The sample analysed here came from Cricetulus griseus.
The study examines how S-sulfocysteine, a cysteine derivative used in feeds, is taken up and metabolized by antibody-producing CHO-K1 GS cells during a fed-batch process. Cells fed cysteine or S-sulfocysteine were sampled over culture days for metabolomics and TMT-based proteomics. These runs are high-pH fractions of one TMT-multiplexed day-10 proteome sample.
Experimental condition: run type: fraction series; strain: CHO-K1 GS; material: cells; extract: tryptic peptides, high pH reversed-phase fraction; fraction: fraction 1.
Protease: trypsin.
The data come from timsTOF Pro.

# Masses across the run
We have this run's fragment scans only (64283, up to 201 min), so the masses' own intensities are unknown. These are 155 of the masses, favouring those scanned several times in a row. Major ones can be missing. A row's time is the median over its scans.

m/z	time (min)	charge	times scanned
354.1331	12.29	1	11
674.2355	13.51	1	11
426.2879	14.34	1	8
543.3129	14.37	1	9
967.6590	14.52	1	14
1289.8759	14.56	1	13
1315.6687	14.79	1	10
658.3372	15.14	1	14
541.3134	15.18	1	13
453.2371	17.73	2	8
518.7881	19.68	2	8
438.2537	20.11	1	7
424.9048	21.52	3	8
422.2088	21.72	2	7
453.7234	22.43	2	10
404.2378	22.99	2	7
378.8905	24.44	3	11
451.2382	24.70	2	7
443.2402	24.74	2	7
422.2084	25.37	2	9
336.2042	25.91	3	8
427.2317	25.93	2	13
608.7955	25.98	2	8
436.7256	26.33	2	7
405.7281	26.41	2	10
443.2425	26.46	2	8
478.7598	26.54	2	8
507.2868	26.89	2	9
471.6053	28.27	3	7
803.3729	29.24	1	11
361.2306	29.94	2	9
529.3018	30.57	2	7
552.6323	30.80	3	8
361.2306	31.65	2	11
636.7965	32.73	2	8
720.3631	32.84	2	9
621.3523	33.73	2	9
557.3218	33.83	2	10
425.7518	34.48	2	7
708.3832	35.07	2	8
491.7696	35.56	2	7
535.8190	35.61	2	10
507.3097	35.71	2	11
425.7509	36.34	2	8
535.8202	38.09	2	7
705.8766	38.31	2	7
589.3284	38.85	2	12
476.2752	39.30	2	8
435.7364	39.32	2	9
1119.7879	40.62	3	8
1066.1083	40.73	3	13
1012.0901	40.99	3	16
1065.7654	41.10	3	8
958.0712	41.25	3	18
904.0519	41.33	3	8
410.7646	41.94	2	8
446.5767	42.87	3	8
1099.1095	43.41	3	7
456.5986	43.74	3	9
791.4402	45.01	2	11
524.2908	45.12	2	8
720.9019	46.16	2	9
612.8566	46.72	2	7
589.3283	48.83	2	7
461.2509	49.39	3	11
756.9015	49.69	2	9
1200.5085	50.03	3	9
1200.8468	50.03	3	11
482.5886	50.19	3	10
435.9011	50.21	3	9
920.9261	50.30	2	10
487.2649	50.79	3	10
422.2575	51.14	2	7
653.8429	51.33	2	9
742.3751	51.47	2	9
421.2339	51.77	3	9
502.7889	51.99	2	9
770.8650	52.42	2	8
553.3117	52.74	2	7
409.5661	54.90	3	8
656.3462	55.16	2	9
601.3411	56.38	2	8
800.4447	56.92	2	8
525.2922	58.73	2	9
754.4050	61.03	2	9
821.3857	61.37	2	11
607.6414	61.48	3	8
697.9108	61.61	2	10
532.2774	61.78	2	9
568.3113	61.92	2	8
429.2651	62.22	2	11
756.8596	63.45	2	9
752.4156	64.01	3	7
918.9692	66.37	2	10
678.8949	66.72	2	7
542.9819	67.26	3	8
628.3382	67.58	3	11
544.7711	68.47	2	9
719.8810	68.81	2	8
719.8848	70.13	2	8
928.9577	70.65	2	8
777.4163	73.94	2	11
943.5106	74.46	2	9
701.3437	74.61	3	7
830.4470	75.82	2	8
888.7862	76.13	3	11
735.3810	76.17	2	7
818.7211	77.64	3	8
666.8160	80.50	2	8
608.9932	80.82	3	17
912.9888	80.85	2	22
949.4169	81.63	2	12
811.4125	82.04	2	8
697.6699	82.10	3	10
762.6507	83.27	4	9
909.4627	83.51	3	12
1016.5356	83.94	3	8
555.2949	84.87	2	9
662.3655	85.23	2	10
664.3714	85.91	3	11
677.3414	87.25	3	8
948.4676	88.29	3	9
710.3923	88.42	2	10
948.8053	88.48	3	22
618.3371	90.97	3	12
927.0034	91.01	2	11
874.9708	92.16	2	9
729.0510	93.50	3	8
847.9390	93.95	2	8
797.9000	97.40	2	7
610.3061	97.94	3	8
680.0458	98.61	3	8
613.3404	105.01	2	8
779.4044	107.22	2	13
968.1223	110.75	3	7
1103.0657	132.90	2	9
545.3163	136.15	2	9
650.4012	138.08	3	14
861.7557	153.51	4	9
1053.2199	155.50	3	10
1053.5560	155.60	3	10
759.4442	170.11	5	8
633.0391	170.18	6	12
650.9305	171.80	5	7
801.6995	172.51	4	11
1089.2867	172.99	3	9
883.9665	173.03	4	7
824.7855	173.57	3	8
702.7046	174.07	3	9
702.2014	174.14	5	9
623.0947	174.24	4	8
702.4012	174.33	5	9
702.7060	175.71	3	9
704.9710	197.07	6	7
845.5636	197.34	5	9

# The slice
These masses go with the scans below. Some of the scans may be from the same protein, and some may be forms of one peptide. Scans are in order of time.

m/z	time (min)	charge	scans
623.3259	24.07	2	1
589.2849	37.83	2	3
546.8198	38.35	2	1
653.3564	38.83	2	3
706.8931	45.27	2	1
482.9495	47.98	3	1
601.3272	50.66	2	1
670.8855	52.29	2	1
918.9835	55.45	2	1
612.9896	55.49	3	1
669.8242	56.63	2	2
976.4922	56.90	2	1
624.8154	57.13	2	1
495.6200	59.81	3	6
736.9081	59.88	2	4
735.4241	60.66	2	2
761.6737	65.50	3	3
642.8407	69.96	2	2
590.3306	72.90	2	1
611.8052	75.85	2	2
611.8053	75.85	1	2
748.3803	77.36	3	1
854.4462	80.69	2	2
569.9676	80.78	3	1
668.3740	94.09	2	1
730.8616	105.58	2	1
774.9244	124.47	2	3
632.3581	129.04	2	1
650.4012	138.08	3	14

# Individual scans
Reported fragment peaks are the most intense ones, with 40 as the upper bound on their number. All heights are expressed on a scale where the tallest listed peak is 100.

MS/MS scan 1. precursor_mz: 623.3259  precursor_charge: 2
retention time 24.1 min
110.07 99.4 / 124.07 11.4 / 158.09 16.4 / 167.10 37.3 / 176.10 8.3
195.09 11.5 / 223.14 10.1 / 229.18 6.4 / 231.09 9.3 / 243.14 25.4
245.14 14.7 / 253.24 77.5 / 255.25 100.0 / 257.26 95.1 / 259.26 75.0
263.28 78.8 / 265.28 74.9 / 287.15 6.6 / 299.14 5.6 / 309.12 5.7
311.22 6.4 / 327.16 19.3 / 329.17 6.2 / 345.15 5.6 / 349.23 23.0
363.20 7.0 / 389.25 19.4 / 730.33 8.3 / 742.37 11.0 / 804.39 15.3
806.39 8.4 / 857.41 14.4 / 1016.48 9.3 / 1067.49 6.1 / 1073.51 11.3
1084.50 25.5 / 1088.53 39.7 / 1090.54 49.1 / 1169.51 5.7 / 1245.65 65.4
Assigned peaks:
389.25 → y3 +TIR
804.39 → y7
742.37 → b4
857.41 → b5 +D
158.09 → y1-NH3
730.33 → y6-NH3
1245.65 → precursor
110.07 → immonium H
First choice: (+304.21)-HGNEDTIR
Match confidence: 55%
Could also be: none found
Source protein: Pre-mRNA-splicing factor SYF1 (Xab2, G3HWW6), if the peptide is right

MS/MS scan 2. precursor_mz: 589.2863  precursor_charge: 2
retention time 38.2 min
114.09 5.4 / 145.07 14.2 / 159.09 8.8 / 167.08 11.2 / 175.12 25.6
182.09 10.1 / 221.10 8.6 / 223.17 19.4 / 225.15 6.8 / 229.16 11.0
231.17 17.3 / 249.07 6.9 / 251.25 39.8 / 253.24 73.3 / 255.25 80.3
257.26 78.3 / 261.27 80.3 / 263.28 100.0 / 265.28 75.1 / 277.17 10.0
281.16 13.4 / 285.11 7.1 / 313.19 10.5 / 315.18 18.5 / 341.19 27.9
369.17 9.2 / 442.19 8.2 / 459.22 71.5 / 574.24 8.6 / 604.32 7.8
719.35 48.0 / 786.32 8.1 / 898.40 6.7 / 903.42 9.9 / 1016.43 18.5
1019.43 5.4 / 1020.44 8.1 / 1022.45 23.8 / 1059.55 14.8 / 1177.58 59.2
Assigned peaks: -
First choice: none found

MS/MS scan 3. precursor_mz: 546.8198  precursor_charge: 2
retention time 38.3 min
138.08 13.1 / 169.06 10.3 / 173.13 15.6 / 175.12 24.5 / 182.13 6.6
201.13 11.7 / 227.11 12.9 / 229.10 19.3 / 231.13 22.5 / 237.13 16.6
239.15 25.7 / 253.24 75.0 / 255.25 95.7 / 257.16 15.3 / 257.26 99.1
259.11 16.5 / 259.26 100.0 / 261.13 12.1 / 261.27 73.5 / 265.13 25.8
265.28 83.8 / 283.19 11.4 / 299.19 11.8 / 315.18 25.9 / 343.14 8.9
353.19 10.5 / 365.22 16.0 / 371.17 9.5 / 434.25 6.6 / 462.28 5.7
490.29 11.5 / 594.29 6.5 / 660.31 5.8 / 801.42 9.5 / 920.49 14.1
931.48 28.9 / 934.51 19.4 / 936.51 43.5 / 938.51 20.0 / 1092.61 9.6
Assigned peaks: -
First choice: unknown

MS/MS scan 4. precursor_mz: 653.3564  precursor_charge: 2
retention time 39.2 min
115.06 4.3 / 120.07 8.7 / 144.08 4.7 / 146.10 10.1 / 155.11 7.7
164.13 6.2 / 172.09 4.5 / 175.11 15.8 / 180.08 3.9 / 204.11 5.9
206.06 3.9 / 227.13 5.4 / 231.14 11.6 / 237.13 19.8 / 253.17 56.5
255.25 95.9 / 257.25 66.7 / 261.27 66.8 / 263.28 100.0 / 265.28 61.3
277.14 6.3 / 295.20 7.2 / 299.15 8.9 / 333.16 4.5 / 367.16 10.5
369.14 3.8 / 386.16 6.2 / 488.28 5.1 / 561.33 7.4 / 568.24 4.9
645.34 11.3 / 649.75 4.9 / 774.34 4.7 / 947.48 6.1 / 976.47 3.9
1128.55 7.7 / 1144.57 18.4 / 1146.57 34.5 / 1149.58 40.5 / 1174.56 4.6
Assigned peaks:
488.28 → y4
561.33 → b2 +(+304.21)-QQ
947.48 → b5 +QEE
First choice: (+304.21)-QQQEEALR
Match confidence: 65%
Could also be: none found
Source protein: GRB10-interacting GYF protein 2 isoform X1 (Gigyf2, G3I9L4), if the peptide is right

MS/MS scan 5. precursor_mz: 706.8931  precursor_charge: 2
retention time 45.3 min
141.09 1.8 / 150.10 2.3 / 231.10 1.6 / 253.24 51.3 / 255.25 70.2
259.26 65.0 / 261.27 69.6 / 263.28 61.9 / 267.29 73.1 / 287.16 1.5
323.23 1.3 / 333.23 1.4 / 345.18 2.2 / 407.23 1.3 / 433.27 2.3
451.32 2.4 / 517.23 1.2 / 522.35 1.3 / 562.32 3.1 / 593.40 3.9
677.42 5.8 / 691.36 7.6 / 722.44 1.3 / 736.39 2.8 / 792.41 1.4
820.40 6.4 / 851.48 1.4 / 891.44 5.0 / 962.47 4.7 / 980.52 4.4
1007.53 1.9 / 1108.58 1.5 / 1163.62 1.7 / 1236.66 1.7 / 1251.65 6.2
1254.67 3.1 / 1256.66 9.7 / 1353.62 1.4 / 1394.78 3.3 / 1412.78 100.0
Assigned peaks:
451.32 → y1 +K(+304.21)
522.35 → y2 +A
593.40 → y3 +A
722.44 → y4 +E
851.48 → y5 +E
980.52 → y6 +E
433.27 → b1 +(+304.21)-Q
562.32 → b2 +E
691.36 → b3 +E
820.40 → b4 +E
891.44 → b5 +A
962.47 → b6 +A
792.41 → a4
1412.78 → precursor
First choice: (+304.21)-QEEEAAK(+304.21)
Match confidence: 90%
Could also be: none found
Source protein: GRB10-interacting GYF protein 2 isoform X1 (Gigyf2, G3I9L4)

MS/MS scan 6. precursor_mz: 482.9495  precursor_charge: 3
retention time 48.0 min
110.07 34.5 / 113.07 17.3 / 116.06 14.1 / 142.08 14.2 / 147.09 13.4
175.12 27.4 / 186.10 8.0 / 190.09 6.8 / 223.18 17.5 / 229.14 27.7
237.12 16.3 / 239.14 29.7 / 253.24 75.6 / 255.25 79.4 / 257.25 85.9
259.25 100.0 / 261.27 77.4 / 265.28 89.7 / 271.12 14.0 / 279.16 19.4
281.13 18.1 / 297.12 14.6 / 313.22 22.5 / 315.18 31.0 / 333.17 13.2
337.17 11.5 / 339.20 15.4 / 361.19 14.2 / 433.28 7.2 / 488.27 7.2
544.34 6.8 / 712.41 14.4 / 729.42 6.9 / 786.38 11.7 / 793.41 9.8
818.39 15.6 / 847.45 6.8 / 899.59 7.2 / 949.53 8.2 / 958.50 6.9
Assigned peaks:
175.12 → y1 +R
729.42 → y6
433.28 → b1 +(+304.21)-Q
488.27 → b5^2+
712.41 → y6-NH3
958.50 → b5-NH3
First choice: (+304.21)-QREQEIALR
Match confidence: 90%
Could also be: none found
Source protein: GRB10-interacting GYF protein 2 isoform X1 (Gigyf2, G3I9L4)

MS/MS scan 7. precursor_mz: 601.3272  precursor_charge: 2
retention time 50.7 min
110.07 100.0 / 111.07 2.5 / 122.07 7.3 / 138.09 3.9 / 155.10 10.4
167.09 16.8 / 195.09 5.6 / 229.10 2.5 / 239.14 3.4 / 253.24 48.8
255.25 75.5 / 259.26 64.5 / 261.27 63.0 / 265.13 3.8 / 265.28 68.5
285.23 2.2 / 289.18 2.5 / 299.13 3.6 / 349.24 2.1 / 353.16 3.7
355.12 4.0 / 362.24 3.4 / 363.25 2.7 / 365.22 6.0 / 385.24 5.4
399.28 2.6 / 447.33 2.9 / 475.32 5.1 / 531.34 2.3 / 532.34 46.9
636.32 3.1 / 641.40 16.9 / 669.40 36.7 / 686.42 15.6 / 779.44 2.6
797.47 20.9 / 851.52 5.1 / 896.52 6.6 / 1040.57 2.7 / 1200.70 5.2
Assigned peaks:
362.24 → b1 +(+304.21)-G
475.32 → b2 +L
532.34 → b3 +G
669.40 → b4 +H
797.47 → b5 +Q
896.52 → b6 +V
779.44 → b5-H2O
447.33 → a2
641.40 → a4
110.07 → immonium H
111.07 → immonium H isotope
First choice: (+304.21)-GLGHQVATD
Match confidence: 98%
Could also be: none found
Source protein: RNA-splicing ligase RtcB homolog (Rtcb, A0A061IPK2)

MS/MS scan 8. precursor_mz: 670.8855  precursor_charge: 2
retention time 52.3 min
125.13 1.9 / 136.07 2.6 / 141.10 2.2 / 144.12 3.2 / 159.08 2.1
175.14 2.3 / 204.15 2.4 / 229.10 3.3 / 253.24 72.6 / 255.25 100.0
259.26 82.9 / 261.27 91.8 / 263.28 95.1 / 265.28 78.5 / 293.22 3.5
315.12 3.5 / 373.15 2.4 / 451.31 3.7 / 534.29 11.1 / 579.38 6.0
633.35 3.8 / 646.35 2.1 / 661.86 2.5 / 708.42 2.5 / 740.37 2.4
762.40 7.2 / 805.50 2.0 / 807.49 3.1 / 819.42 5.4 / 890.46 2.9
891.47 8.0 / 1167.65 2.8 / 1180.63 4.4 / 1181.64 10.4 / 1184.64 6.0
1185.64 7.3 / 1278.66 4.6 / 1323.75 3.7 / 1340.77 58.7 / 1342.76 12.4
Assigned peaks:
451.31 → y1 +K(+304.21)
579.38 → y3 +GA
708.42 → y4 +E
807.49 → y5 +V
534.29 → b2 +(+304.21)-ND
633.35 → b3 +V
762.40 → b4 +E
819.42 → b5 +G
890.46 → b6 +A
1340.77 → precursor
First choice: (+304.21)-NDVEGAK(+304.21)
Match confidence: 90%
Could also be: none found
Source protein: Coiled-coil and C2 domain-containing protein 1A (H671_3g9836, A0A061I841)

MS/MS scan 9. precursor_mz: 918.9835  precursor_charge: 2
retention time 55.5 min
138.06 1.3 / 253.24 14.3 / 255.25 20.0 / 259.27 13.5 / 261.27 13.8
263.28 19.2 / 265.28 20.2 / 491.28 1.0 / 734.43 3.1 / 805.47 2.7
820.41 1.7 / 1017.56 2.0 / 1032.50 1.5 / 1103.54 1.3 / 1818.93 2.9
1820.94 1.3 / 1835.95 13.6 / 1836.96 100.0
Assigned peaks:
734.43 → y4
805.47 → y5 +A
1017.56 → y7 +PD
491.28 → b2 +(+304.21)-AD
820.41 → b5 +SQN
1032.50 → b7 +PD
1103.54 → b8 +A
1836.96 → precursor
First choice: (+304.21)-ADSQNPDAPEGK(+304.21)
Match confidence: 90%
Could also be: none found
Source protein: Coatomer subunit alpha (Copa, G3H7Y0)

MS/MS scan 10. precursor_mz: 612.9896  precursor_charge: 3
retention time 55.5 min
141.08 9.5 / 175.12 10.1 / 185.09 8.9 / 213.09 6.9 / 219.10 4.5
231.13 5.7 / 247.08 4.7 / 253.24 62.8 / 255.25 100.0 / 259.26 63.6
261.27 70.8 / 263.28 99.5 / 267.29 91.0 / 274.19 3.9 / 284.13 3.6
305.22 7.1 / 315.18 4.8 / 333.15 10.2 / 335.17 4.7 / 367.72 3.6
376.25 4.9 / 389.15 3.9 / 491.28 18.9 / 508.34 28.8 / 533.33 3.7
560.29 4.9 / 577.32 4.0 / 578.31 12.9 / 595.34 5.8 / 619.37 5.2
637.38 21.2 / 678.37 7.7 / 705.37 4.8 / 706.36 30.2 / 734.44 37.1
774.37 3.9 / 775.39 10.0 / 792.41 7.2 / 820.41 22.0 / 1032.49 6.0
Same neutral mass as scan 9, at another charge and at about the same time. The peaks in common include scan 9's b2, b5, b7 and y4.
Assigned peaks:
508.34 → y2 +GK(+304.21)
637.38 → y3 +E
734.44 → y4 +P
367.72 → y4^2+
376.25 → b1 +(+304.21)-A
491.28 → b2 +D
578.31 → b3 +S
706.36 → b4 +Q
820.41 → b5 +N
1032.49 → b7 +PD
619.37 → y3-H2O
560.29 → b3-H2O
678.37 → a4
792.41 → a5
284.13 → int(PDA)
First choice: (+304.21)-ADSQNPDAPEGK(+304.21)
Match confidence: 99%
Could also be: none found
Source protein: Coatomer subunit alpha (Copa, G3H7Y0)

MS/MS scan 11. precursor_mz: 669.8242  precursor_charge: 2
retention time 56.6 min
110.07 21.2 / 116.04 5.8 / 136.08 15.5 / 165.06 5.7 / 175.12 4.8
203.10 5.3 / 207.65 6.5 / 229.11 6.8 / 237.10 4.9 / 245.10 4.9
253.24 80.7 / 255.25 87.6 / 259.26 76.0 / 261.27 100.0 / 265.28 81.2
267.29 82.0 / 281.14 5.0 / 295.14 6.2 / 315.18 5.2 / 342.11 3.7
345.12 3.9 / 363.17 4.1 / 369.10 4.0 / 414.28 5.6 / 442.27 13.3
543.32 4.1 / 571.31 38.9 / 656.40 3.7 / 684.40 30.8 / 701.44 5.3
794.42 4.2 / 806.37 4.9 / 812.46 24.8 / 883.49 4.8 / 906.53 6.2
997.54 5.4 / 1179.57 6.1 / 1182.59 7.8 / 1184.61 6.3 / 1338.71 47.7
Assigned peaks:
342.11 → y2 +C(+57.02)Y
442.27 → b1 +(+304.21)-H
571.31 → b2 +E
684.40 → b3 +L
812.46 → b4 +Q
883.49 → b5 +A
997.54 → b6 +N
414.28 → a1
543.32 → a2
656.40 → a3
110.07 → immonium H
136.08 → immonium Y
First choice: (+304.21)-HELQANC(+57.02)Y
Match confidence: 98%
Could also be: none found
Source protein: Cofilin 1, non-muscle (Cfl1, G3IDM2)

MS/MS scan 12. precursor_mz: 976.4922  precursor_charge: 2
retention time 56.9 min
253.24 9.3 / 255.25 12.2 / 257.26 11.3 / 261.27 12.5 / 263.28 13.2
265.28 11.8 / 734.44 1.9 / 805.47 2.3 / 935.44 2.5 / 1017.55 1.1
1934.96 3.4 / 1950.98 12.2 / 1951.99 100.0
Against scan 9, the neutral mass is about 115.02 Da heavier. Shared peaks include scan 9's y4, y5 and y7. Shifted by that mass: that scan's b5 to 935.44 (b6 here).
Assigned peaks:
734.44 → y4
805.47 → y5 +A
1017.55 → y7 +PD
935.44 → b6
1951.99 → precursor
First choice: (+304.21)-DADSQNPDAPEGK(+304.21)
Match confidence: 90%
Could also be: none found
Source protein: Coatomer subunit alpha (Copa, G3H7Y0)

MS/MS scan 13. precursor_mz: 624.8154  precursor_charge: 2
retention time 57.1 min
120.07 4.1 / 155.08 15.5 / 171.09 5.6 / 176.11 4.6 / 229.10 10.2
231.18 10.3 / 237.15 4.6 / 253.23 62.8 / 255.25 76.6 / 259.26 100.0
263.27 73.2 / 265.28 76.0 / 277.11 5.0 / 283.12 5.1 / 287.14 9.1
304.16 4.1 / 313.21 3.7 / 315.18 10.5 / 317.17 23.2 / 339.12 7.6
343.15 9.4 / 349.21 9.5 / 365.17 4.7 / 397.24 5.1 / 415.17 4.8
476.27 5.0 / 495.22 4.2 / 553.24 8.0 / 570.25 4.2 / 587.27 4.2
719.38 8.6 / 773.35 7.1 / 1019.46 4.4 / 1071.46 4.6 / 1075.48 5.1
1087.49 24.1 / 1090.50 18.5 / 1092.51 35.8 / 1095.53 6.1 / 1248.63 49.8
Assigned peaks:
304.16 → y2 +ER
587.27 → y5 +GPE
773.35 → y6 +W
476.27 → b2 +(+304.21)-GN
719.38 → b4 +WG
570.25 → y5-NH3
First choice: (+304.21)-GNWGPEER
Match confidence: 90%
Could also be: none found
Source protein: Galectin (Lgals9, A0A9J7GD15)

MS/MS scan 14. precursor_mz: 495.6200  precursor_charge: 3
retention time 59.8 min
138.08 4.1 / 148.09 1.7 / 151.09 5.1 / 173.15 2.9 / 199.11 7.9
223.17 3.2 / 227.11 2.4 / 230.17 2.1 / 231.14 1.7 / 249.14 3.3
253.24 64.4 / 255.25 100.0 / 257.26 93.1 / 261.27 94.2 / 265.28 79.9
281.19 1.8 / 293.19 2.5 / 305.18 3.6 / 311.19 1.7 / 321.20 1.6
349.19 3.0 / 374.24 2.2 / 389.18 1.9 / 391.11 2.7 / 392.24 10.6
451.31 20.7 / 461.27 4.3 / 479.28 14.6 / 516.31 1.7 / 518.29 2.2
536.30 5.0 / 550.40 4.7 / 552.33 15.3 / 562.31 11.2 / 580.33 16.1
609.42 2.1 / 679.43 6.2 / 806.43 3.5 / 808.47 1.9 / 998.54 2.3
Assigned peaks:
451.31 → y1 +K(+304.21)
550.40 → y2 +V
679.43 → y3 +E
808.47 → y4 +E
392.24 → b1 +(+304.21)-S
479.28 → b2 +S
580.33 → b3 +T
806.43 → b5 +PE
461.27 → b2-H2O
562.31 → b3-H2O
552.33 → a3
First choice: (+304.21)-SSTPEEVK(+304.21)
Match confidence: 99%
Could also be: none found
Source protein: Cofilin 1, non-muscle (Cfl1, G3IDM2)

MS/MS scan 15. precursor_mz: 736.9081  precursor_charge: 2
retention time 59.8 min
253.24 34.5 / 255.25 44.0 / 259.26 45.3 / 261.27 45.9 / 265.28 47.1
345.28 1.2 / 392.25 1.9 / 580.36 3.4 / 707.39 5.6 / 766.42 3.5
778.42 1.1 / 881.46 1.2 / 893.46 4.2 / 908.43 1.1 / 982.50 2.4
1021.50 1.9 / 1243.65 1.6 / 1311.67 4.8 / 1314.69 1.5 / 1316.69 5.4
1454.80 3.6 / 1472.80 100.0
Assigned peaks:
580.36 → y2 +EK(+304.21)
766.42 → y4 +AD
881.46 → y5 +D
982.50 → y6 +T
392.25 → b1 +(+304.21)-S
707.39 → b4 +VTD
778.42 → b5 +A
893.46 → b6 +D
1472.80 → precursor
First choice: (+304.21)-SVTDADEK(+304.21)
Match confidence: 90%
Could also be: none found
Source protein: Ubiquitin carboxyl-terminal hydrolase 50 (I79_003493, G3H045)

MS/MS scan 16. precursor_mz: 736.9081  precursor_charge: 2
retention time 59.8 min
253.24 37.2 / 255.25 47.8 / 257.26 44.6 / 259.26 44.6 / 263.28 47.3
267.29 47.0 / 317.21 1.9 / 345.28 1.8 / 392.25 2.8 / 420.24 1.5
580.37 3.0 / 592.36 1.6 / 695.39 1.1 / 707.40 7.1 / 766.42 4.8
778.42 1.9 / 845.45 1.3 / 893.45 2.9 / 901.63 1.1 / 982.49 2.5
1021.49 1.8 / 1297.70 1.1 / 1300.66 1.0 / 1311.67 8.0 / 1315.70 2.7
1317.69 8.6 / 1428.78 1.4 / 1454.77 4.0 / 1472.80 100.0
The same precursor as scan 15 and at about the same time. Shared peaks include scan 15's b1, b4, b5, b6, y2, y4 and y6.
Assigned peaks:
580.37 → y2 +EK(+304.21)
695.39 → y3 +D
766.42 → y4 +A
982.49 → y6 +TD
392.25 → b1 +(+304.21)-S
592.36 → b3 +VT
707.40 → b4 +D
778.42 → b5 +A
893.45 → b6 +D
1472.80 → precursor
First choice: (+304.21)-SVTDADEK(+304.21)
Match confidence: 90%
Could also be: none found
Source protein: Ubiquitin carboxyl-terminal hydrolase 50 (I79_003493, G3H045)

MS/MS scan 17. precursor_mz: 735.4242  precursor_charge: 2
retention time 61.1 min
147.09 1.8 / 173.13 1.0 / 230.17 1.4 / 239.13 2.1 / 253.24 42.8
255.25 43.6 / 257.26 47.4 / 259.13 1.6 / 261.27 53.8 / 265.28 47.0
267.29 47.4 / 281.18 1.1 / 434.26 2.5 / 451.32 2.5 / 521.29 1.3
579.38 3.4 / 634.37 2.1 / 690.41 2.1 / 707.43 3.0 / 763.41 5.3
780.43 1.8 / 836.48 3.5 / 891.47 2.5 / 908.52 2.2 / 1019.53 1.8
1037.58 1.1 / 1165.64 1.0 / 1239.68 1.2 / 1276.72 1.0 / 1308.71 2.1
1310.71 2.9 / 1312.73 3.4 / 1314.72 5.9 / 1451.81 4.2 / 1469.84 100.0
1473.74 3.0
Assigned peaks:
451.32 → y1 +K(+304.21)
579.38 → y2 +Q
707.43 → y3 +Q
836.48 → y4 +E
434.26 → b1 +(+304.21)-E
521.29 → b2 +S
634.37 → b3 +L
763.41 → b4 +E
891.47 → b5 +Q
1019.53 → b6 +Q
690.41 → y3-NH3
1469.84 → precursor
First choice: (+304.21)-ESLEQQK(+304.21)
Match confidence: 90%
Could also be: none found
Source protein: Coatomer subunit alpha (Copa, G3H7Y0)

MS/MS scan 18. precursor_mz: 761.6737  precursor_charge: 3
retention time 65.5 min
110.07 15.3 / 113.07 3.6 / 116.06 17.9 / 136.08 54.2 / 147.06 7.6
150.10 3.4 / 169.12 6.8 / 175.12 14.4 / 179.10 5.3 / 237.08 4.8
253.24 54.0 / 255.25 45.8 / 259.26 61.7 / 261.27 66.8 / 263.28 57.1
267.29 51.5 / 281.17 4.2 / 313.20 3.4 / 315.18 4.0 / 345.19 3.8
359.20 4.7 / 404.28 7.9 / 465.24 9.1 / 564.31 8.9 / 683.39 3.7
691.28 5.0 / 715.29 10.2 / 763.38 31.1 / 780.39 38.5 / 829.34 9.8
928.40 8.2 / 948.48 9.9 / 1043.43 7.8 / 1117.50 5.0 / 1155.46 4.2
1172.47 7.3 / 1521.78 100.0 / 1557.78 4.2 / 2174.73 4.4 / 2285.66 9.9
Assigned peaks:
175.12 → y1 +R
715.29 → y5
829.34 → y6 +N
928.40 → y7 +V
1043.43 → y8 +D
1172.47 → y9 +E
465.24 → b1 +(+304.21)-C(+57.02)
564.31 → b2 +V
780.39 → b4 +TD
948.48 → b6 +PA
1155.46 → y9-NH3
110.07 → immonium H
136.08 → immonium Y
First choice: (+304.21)-C(+57.02)VTDPAYEDVNNC(+57.02)HER
Match confidence: 99%
Could also be: none found
Source protein: Pre-mRNA-splicing factor SYF1 (Xab2, G3HWW6)

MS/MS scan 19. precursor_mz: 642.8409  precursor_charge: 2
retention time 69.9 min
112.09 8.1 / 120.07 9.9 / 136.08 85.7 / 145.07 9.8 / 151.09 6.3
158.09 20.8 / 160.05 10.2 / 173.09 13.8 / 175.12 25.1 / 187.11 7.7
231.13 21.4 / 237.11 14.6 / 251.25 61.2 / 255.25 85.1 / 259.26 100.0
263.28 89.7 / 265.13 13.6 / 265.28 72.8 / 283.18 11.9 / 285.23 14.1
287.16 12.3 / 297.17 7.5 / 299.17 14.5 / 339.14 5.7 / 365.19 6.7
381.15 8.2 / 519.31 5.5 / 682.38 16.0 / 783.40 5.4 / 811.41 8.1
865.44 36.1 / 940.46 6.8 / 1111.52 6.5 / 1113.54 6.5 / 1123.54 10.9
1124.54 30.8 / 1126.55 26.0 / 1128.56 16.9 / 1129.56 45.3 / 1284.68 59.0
Assigned peaks:
175.12 → y1 +R
865.44 → y7
519.31 → b2 +(+304.21)-DV
682.38 → b3 +Y
940.46 → b5 +EE
1284.68 → precursor
112.09 → immonium R-NH3
136.08 → immonium Y
First choice: (+304.21)-DVYEEAVR
Match confidence: 99%
Could also be: none found
Source protein: Pre-mRNA-splicing factor SYF1 (Xab2, G3HWW6)

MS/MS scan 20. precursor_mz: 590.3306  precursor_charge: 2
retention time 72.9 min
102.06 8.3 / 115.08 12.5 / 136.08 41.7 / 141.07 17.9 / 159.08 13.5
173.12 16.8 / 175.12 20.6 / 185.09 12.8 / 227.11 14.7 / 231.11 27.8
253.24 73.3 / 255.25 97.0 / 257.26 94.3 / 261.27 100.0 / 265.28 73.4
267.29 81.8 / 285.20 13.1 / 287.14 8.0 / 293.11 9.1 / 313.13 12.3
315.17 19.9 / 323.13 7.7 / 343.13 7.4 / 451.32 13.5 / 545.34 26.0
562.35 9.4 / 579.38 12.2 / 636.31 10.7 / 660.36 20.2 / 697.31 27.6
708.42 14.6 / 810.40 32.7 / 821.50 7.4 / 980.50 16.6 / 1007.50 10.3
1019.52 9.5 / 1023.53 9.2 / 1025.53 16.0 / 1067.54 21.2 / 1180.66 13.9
Assigned peaks:
451.32 → y1 +K(+304.21)
579.38 → y2 +Q
708.42 → y3 +E
821.50 → y4 +L
185.09 → b2 +(+42.01)-AA
562.35 → y2-NH3
First choice: (+42.01)-AASSLEQK(+304.21)
Match confidence: 90%
Could also be: none found
Source protein: Dual specificity mitogen-activated protein kinase kinase 7 (Map2k7, A0A8C2MH43)

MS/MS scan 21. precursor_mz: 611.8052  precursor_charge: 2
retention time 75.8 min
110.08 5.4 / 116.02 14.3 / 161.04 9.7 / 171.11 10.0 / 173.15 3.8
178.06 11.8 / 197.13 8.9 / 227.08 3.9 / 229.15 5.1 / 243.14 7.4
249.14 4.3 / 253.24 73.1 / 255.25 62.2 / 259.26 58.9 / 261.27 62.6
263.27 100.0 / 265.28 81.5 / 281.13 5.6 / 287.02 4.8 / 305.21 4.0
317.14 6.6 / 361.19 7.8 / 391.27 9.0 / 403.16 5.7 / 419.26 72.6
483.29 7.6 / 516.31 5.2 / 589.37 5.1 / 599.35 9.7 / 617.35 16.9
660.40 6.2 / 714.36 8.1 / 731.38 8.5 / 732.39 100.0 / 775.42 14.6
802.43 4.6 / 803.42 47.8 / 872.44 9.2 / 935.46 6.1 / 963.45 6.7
Assigned peaks:
419.26 → b1 +(+304.21)-N
516.31 → b2 +P
617.35 → b3 +T
732.39 → b4 +D
803.42 → b5 +A
963.45 → b6 +C(+57.02)
243.14 → y2-NH3
403.16 → y3-NH3
599.35 → b3-H2O
714.36 → b4-H2O
391.27 → a1
589.37 → a3
935.46 → a6
305.21 → tag ion
First choice: (+304.21)-NPTDAC(+57.02)QL
Match confidence: 98%
Could also be: none found
Source protein: Coatomer subunit alpha (Copa, G3H7Y0)

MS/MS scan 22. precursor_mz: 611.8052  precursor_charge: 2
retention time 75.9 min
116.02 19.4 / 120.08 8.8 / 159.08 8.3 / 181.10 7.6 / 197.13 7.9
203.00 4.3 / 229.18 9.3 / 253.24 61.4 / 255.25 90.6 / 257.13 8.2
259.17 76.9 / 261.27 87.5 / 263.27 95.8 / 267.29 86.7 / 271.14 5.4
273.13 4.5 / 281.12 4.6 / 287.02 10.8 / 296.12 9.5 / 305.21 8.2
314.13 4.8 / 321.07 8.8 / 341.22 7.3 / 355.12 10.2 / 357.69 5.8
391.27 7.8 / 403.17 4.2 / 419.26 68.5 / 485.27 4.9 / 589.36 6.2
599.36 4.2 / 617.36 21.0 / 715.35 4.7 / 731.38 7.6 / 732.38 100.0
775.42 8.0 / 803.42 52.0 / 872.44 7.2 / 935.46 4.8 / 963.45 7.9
The same precursor as scan 21 and at about the same time. The peaks in common include scan 21's b1, b3, b4, b5 and b6.
Assigned peaks:
419.26 → b1 +(+304.21)-N
617.36 → b3 +PT
732.38 → b4 +D
803.42 → b5 +A
963.45 → b6 +C(+57.02)
403.17 → y3-NH3
715.35 → b4-NH3
391.27 → a1
589.36 → a3
775.42 → a5
935.46 → a6
305.21 → tag ion
First choice: (+304.21)-NPTDAC(+57.02)QL
Match confidence: 95%
Could also be: none found
Source protein: Coatomer subunit alpha (Copa, G3H7Y0)

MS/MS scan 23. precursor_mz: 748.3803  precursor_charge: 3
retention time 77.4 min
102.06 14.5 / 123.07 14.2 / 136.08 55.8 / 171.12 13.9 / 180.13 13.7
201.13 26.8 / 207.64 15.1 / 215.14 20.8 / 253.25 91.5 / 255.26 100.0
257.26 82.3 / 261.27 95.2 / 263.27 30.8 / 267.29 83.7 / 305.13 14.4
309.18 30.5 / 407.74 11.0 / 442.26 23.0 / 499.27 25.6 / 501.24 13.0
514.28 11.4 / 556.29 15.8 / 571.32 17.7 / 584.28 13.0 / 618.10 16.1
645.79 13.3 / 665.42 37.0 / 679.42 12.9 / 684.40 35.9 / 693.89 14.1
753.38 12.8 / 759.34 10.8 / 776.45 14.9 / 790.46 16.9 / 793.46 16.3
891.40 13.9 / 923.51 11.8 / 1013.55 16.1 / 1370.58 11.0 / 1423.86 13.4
Assigned peaks:
665.42 → y3 +VK(+304.21)D
923.51 → y5 +EE
571.32 → b2 +(+304.21)-HE
684.40 → b3 +L
442.26 → b5^2+ +QA
499.27 → b6^2+ +N
776.45 → y4-H2O
102.06 → immonium E
136.08 → immonium Y
First choice: (+304.21)-HELQANC(+57.02)YEEVK(+304.21)D
Match confidence: 99%
Could also be: none found
Source protein: Cofilin 1, non-muscle (Cfl1, G3IDM2)

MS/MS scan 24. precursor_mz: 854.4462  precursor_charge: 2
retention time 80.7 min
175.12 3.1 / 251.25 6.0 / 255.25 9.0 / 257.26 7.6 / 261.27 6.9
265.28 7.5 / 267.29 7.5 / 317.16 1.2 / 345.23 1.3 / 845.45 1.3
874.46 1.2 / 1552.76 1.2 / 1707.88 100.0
Assigned peaks:
175.12 → y1 +R
345.23 → y3 +LG
874.46 → y8
845.45 → precursor-H2O^2+
1707.88 → precursor
First choice: (+304.21)-GAQGTDASLEELGR
Match confidence: 60%
Could also be: none found
Source protein: Stomatin-like protein 2, mitochondrial (Stoml2, A0A9J7FG60), if the peptide is right

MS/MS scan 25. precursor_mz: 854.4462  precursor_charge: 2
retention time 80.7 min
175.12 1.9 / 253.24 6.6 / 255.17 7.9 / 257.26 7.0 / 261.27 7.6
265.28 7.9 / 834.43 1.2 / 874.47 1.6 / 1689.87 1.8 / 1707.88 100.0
Assigned peaks:
175.12 → y1 +R
874.47 → y8
834.43 → b6
1707.88 → precursor
First choice: (+304.21)-GAQGTDASLEELGR
Match confidence: 60%
Could also be: none found
Source protein: Stomatin-like protein 2, mitochondrial (Stoml2, A0A9J7FG60), if the peptide is right

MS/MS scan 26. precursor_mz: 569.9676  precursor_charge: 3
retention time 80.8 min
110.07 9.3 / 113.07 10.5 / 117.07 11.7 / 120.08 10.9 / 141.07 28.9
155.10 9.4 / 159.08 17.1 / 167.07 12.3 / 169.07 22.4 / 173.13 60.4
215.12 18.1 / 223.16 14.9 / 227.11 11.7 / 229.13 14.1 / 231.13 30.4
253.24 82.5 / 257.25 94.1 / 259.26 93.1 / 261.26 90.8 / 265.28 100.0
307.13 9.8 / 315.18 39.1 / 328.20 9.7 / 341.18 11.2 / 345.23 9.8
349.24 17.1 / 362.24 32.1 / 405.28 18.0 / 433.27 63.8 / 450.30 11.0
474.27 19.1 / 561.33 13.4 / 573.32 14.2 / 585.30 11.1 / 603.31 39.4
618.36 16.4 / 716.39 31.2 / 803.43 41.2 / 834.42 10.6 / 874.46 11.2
Assigned peaks:
345.23 → y3 +LGR
474.27 → y4 +E
603.31 → y5 +E
716.39 → y6 +L
803.43 → y7 +S
874.46 → y8 +A
362.24 → b1 +(+304.21)-G
433.27 → b2 +A
561.33 → b3 +Q
618.36 → b4 +G
834.42 → b6 +TD
328.20 → y3-NH3
585.30 → y5-H2O
405.28 → a2
First choice: (+304.21)-GAQGTDASLEELGR
Match confidence: 99%
Could also be: none found
Source protein: Stomatin-like protein 2, mitochondrial (Stoml2, A0A9J7FG60)

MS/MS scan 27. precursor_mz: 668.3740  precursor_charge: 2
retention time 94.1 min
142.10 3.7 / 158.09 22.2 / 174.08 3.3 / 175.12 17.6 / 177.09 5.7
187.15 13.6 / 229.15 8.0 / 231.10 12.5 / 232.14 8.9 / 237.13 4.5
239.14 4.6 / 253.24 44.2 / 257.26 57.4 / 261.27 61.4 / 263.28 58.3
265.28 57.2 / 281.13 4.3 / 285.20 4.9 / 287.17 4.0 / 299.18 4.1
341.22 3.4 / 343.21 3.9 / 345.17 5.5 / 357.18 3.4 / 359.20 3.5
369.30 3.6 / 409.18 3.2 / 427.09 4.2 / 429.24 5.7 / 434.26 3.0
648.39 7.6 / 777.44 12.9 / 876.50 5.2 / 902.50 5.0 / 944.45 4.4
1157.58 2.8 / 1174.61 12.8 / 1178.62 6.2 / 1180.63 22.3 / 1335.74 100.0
Assigned peaks:
175.12 → y1 +R
232.14 → y2 +G
902.50 → y8
434.26 → b1 +(+304.21)-E
648.39 → b3 +TL
777.44 → b4 +E
876.50 → b5 +V
158.09 → y1-NH3
1335.74 → precursor
First choice: (+304.21)-ETLEVLDGR
Match confidence: 90%
Could also be: none found
Source protein: Coiled-coil and C2 domain-containing protein 1A (H671_3g9836, A0A061I841)

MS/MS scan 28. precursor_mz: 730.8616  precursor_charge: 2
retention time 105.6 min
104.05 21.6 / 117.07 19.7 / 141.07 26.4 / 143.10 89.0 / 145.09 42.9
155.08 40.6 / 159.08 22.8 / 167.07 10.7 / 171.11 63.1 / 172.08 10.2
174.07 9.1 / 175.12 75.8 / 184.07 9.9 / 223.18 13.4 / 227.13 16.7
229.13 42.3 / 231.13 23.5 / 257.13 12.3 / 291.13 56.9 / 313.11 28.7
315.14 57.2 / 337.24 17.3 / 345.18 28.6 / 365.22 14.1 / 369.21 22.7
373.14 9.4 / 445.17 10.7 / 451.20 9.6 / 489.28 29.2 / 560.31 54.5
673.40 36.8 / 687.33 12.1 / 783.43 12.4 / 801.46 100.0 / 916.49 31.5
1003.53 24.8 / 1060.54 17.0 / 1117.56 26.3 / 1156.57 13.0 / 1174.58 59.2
Assigned peaks:
175.12 → y1 +R
489.28 → y5
560.31 → y6 +A
673.40 → y7 +L
801.46 → y9 +AG
916.49 → y10 +D
1003.53 → y11 +S
1060.54 → y12 +G
1117.56 → y13 +G
1174.58 → y14 +G
1156.57 → y14-H2O
171.11 → int(LG)
104.05 → immonium M
First choice: (+42.01)-MLGGGSDAGLATAAAR
Match confidence: 99%
Could also be: none found
Source protein: Cyclin dependent kinase inhibitor 2B (LOC113833995, A0A8C2M2W4)

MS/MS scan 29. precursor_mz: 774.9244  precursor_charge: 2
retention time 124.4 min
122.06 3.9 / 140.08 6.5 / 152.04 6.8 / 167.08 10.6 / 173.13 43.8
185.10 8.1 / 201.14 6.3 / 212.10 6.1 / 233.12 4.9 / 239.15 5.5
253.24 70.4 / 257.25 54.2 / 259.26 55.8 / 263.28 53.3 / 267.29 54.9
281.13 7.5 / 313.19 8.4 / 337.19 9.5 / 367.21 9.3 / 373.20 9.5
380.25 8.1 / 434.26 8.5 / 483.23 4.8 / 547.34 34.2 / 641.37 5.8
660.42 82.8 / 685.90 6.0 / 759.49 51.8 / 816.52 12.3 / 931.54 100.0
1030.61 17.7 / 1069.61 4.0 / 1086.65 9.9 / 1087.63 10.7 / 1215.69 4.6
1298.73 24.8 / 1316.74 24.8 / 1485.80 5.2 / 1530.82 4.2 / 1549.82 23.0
Assigned peaks:
434.26 → b1 +(+304.21)-E
547.34 → b2 +I
660.42 → b3 +L
759.49 → b4 +V
816.52 → b5 +G
931.54 → b6 +D
1030.61 → b7 +V
1087.63 → b8 +G
1215.69 → b9 +Q
1316.74 → b10 +T
1069.61 → b8-H2O
1298.73 → b10-H2O
First choice: (+304.21)-EILVGDVGQTVD
Match confidence: 99%
Could also be: none found
Source protein: Cofilin 1, non-muscle (Cfl1, G3IDM2)

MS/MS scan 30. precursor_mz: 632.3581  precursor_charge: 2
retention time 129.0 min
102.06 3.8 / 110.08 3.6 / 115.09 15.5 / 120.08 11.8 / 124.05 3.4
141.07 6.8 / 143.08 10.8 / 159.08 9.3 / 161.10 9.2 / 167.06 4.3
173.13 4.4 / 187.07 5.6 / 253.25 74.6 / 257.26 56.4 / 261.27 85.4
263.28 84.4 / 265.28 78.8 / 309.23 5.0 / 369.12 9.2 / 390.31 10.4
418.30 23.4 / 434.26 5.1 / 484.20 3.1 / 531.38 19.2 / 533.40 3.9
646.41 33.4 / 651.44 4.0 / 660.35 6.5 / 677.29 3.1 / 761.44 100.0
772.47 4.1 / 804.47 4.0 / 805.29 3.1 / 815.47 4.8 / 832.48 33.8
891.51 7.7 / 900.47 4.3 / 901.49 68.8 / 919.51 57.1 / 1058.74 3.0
Assigned peaks:
418.30 → b1 +(+304.21)-L
531.38 → b2 +L
646.41 → b3 +D
761.44 → b4 +D
832.48 → b5 +A
919.51 → b6 +S
143.08 → y2-H2O
901.49 → b6-H2O
390.31 → a1
891.51 → a6
First choice: (+304.21)-LLDDASIAAA
Match confidence: 99%
Could also be: none found
Source protein: Trafficking protein particle complex subunit 11 (Trappc11, A0A3L7IJD9)

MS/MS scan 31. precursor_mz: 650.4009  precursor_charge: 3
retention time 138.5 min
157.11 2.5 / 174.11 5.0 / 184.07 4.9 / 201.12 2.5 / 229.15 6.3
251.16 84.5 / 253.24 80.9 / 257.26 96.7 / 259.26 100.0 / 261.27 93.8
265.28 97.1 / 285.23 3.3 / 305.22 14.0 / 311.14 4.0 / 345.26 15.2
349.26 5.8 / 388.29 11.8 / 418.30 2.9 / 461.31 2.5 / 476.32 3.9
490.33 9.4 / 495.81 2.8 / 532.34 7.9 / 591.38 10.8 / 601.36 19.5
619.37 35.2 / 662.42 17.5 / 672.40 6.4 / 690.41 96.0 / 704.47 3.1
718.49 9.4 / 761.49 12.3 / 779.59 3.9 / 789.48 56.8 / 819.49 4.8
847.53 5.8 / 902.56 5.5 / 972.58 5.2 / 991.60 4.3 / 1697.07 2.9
Assigned peaks:
229.15 → y2 +PL
847.53 → y5 +EGK(+304.21)
418.30 → b1 +(+304.21)-L
532.34 → b3 +GG
619.37 → b4 +S
690.41 → b5 +A
789.48 → b6 +V
902.56 → b7 +I
601.36 → b4-H2O
672.40 → b5-H2O
591.38 → a4
662.42 → a5
305.22 → tag ion
First choice: (+304.21)-LGGSAVISLEGK(+304.21)PL
Match confidence: 99%
Could also be: none found
Source protein: Cofilin 1, non-muscle (Cfl1, G3IDM2)

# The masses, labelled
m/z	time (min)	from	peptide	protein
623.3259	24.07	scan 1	(+304.21)-HGNEDTIR (uncertain)	Xab2, if the peptide is right
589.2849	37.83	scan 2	unlabelled	-
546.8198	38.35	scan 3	unlabelled	-
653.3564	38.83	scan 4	(+304.21)-QQQEEALR (uncertain)	Gigyf2, if the peptide is right
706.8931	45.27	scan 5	(+304.21)-QEEEAAK(+304.21)	Gigyf2
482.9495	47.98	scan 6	(+304.21)-QREQEIALR	Gigyf2
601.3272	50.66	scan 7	(+304.21)-GLGHQVATD	Rtcb
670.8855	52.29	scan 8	(+304.21)-NDVEGAK(+304.21)	Coiled-coil and C2 domain-containing protein 1A (A0A061I841)
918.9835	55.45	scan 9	(+304.21)-ADSQNPDAPEGK(+304.21)	Copa
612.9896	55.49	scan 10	(+304.21)-ADSQNPDAPEGK(+304.21)	Copa
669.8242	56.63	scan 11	(+304.21)-HELQANC(+57.02)Y	Cfl1
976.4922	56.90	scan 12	(+304.21)-DADSQNPDAPEGK(+304.21)	Copa
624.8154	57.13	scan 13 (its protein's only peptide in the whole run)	(+304.21)-GNWGPEER	Lgals9 (rests on one peptide)
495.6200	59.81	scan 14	(+304.21)-SSTPEEVK(+304.21)	Cfl1
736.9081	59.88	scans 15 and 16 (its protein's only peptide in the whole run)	(+304.21)-SVTDADEK(+304.21)	Ubiquitin carboxyl-terminal hydrolase 50 (G3H045) (rests on one peptide)
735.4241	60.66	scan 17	(+304.21)-ESLEQQK(+304.21)	Copa
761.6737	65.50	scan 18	(+304.21)-C(+57.02)VTDPAYEDVNNC(+57.02)HER	Xab2
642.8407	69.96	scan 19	(+304.21)-DVYEEAVR	Xab2
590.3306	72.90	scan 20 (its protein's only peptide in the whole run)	(+42.01)-AASSLEQK(+304.21)	Map2k7 (rests on one peptide)
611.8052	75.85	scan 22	(+304.21)-NPTDAC(+57.02)QL	Copa
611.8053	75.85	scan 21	(+304.21)-NPTDAC(+57.02)QL	Copa
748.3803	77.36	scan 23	(+304.21)-HELQANC(+57.02)YEEVK(+304.21)D	Cfl1
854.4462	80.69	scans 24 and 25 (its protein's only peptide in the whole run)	(+304.21)-GAQGTDASLEELGR (uncertain)	Stoml2, if the peptide is right (rests on one peptide)
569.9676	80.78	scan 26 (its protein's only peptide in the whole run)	(+304.21)-GAQGTDASLEELGR	Stoml2 (rests on one peptide)
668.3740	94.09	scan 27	(+304.21)-ETLEVLDGR	Coiled-coil and C2 domain-containing protein 1A (A0A061I841)
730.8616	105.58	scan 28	(+42.01)-MLGGGSDAGLATAAAR	Cyclin dependent kinase inhibitor 2B (A0A8C2M2W4)
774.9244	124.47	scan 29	(+304.21)-EILVGDVGQTVD	Cfl1
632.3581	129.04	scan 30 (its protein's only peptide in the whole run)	(+304.21)-LLDDASIAAA	Trappc11 (rests on one peptide)
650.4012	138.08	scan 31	(+304.21)-LGGSAVISLEGK(+304.21)PL	Cfl1

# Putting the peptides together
- Scans 5 and 6: 2 peptides of GRB10-interacting GYF protein 2 isoform X1 (Gigyf2, G3I9L4). These scans cover residues 796-804 and 842-848 of its 1298 residues. Scan 4 may belong here too.
- Scans 8 and 27: 2 peptides of Coiled-coil and C2 domain-containing protein 1A (H671_3g9836, A0A061I841). These scans cover residues 515-521 and 769-777 of its 950 residues.
- Scans 9, 10, 12, 17, 21 and 22: 4 peptides of Coatomer subunit alpha (Copa, G3H7Y0). These scans cover residues 399-411, 1076-1082 and 1151-1158 of its 1224 residues.
- Scans 11, 14, 23, 29 and 31: 5 peptides of Cofilin 1, non-muscle (Cfl1, G3IDM2). These scans cover residues 23-30, 54-65, 133-145 and 153-166 of its 166 residues.
- Scans 18 and 19: 2 peptides of Pre-mRNA-splicing factor SYF1 (Xab2, G3HWW6). These scans cover residues 86-101 and 277-284 of its 855 residues. Scan 1 may belong here too.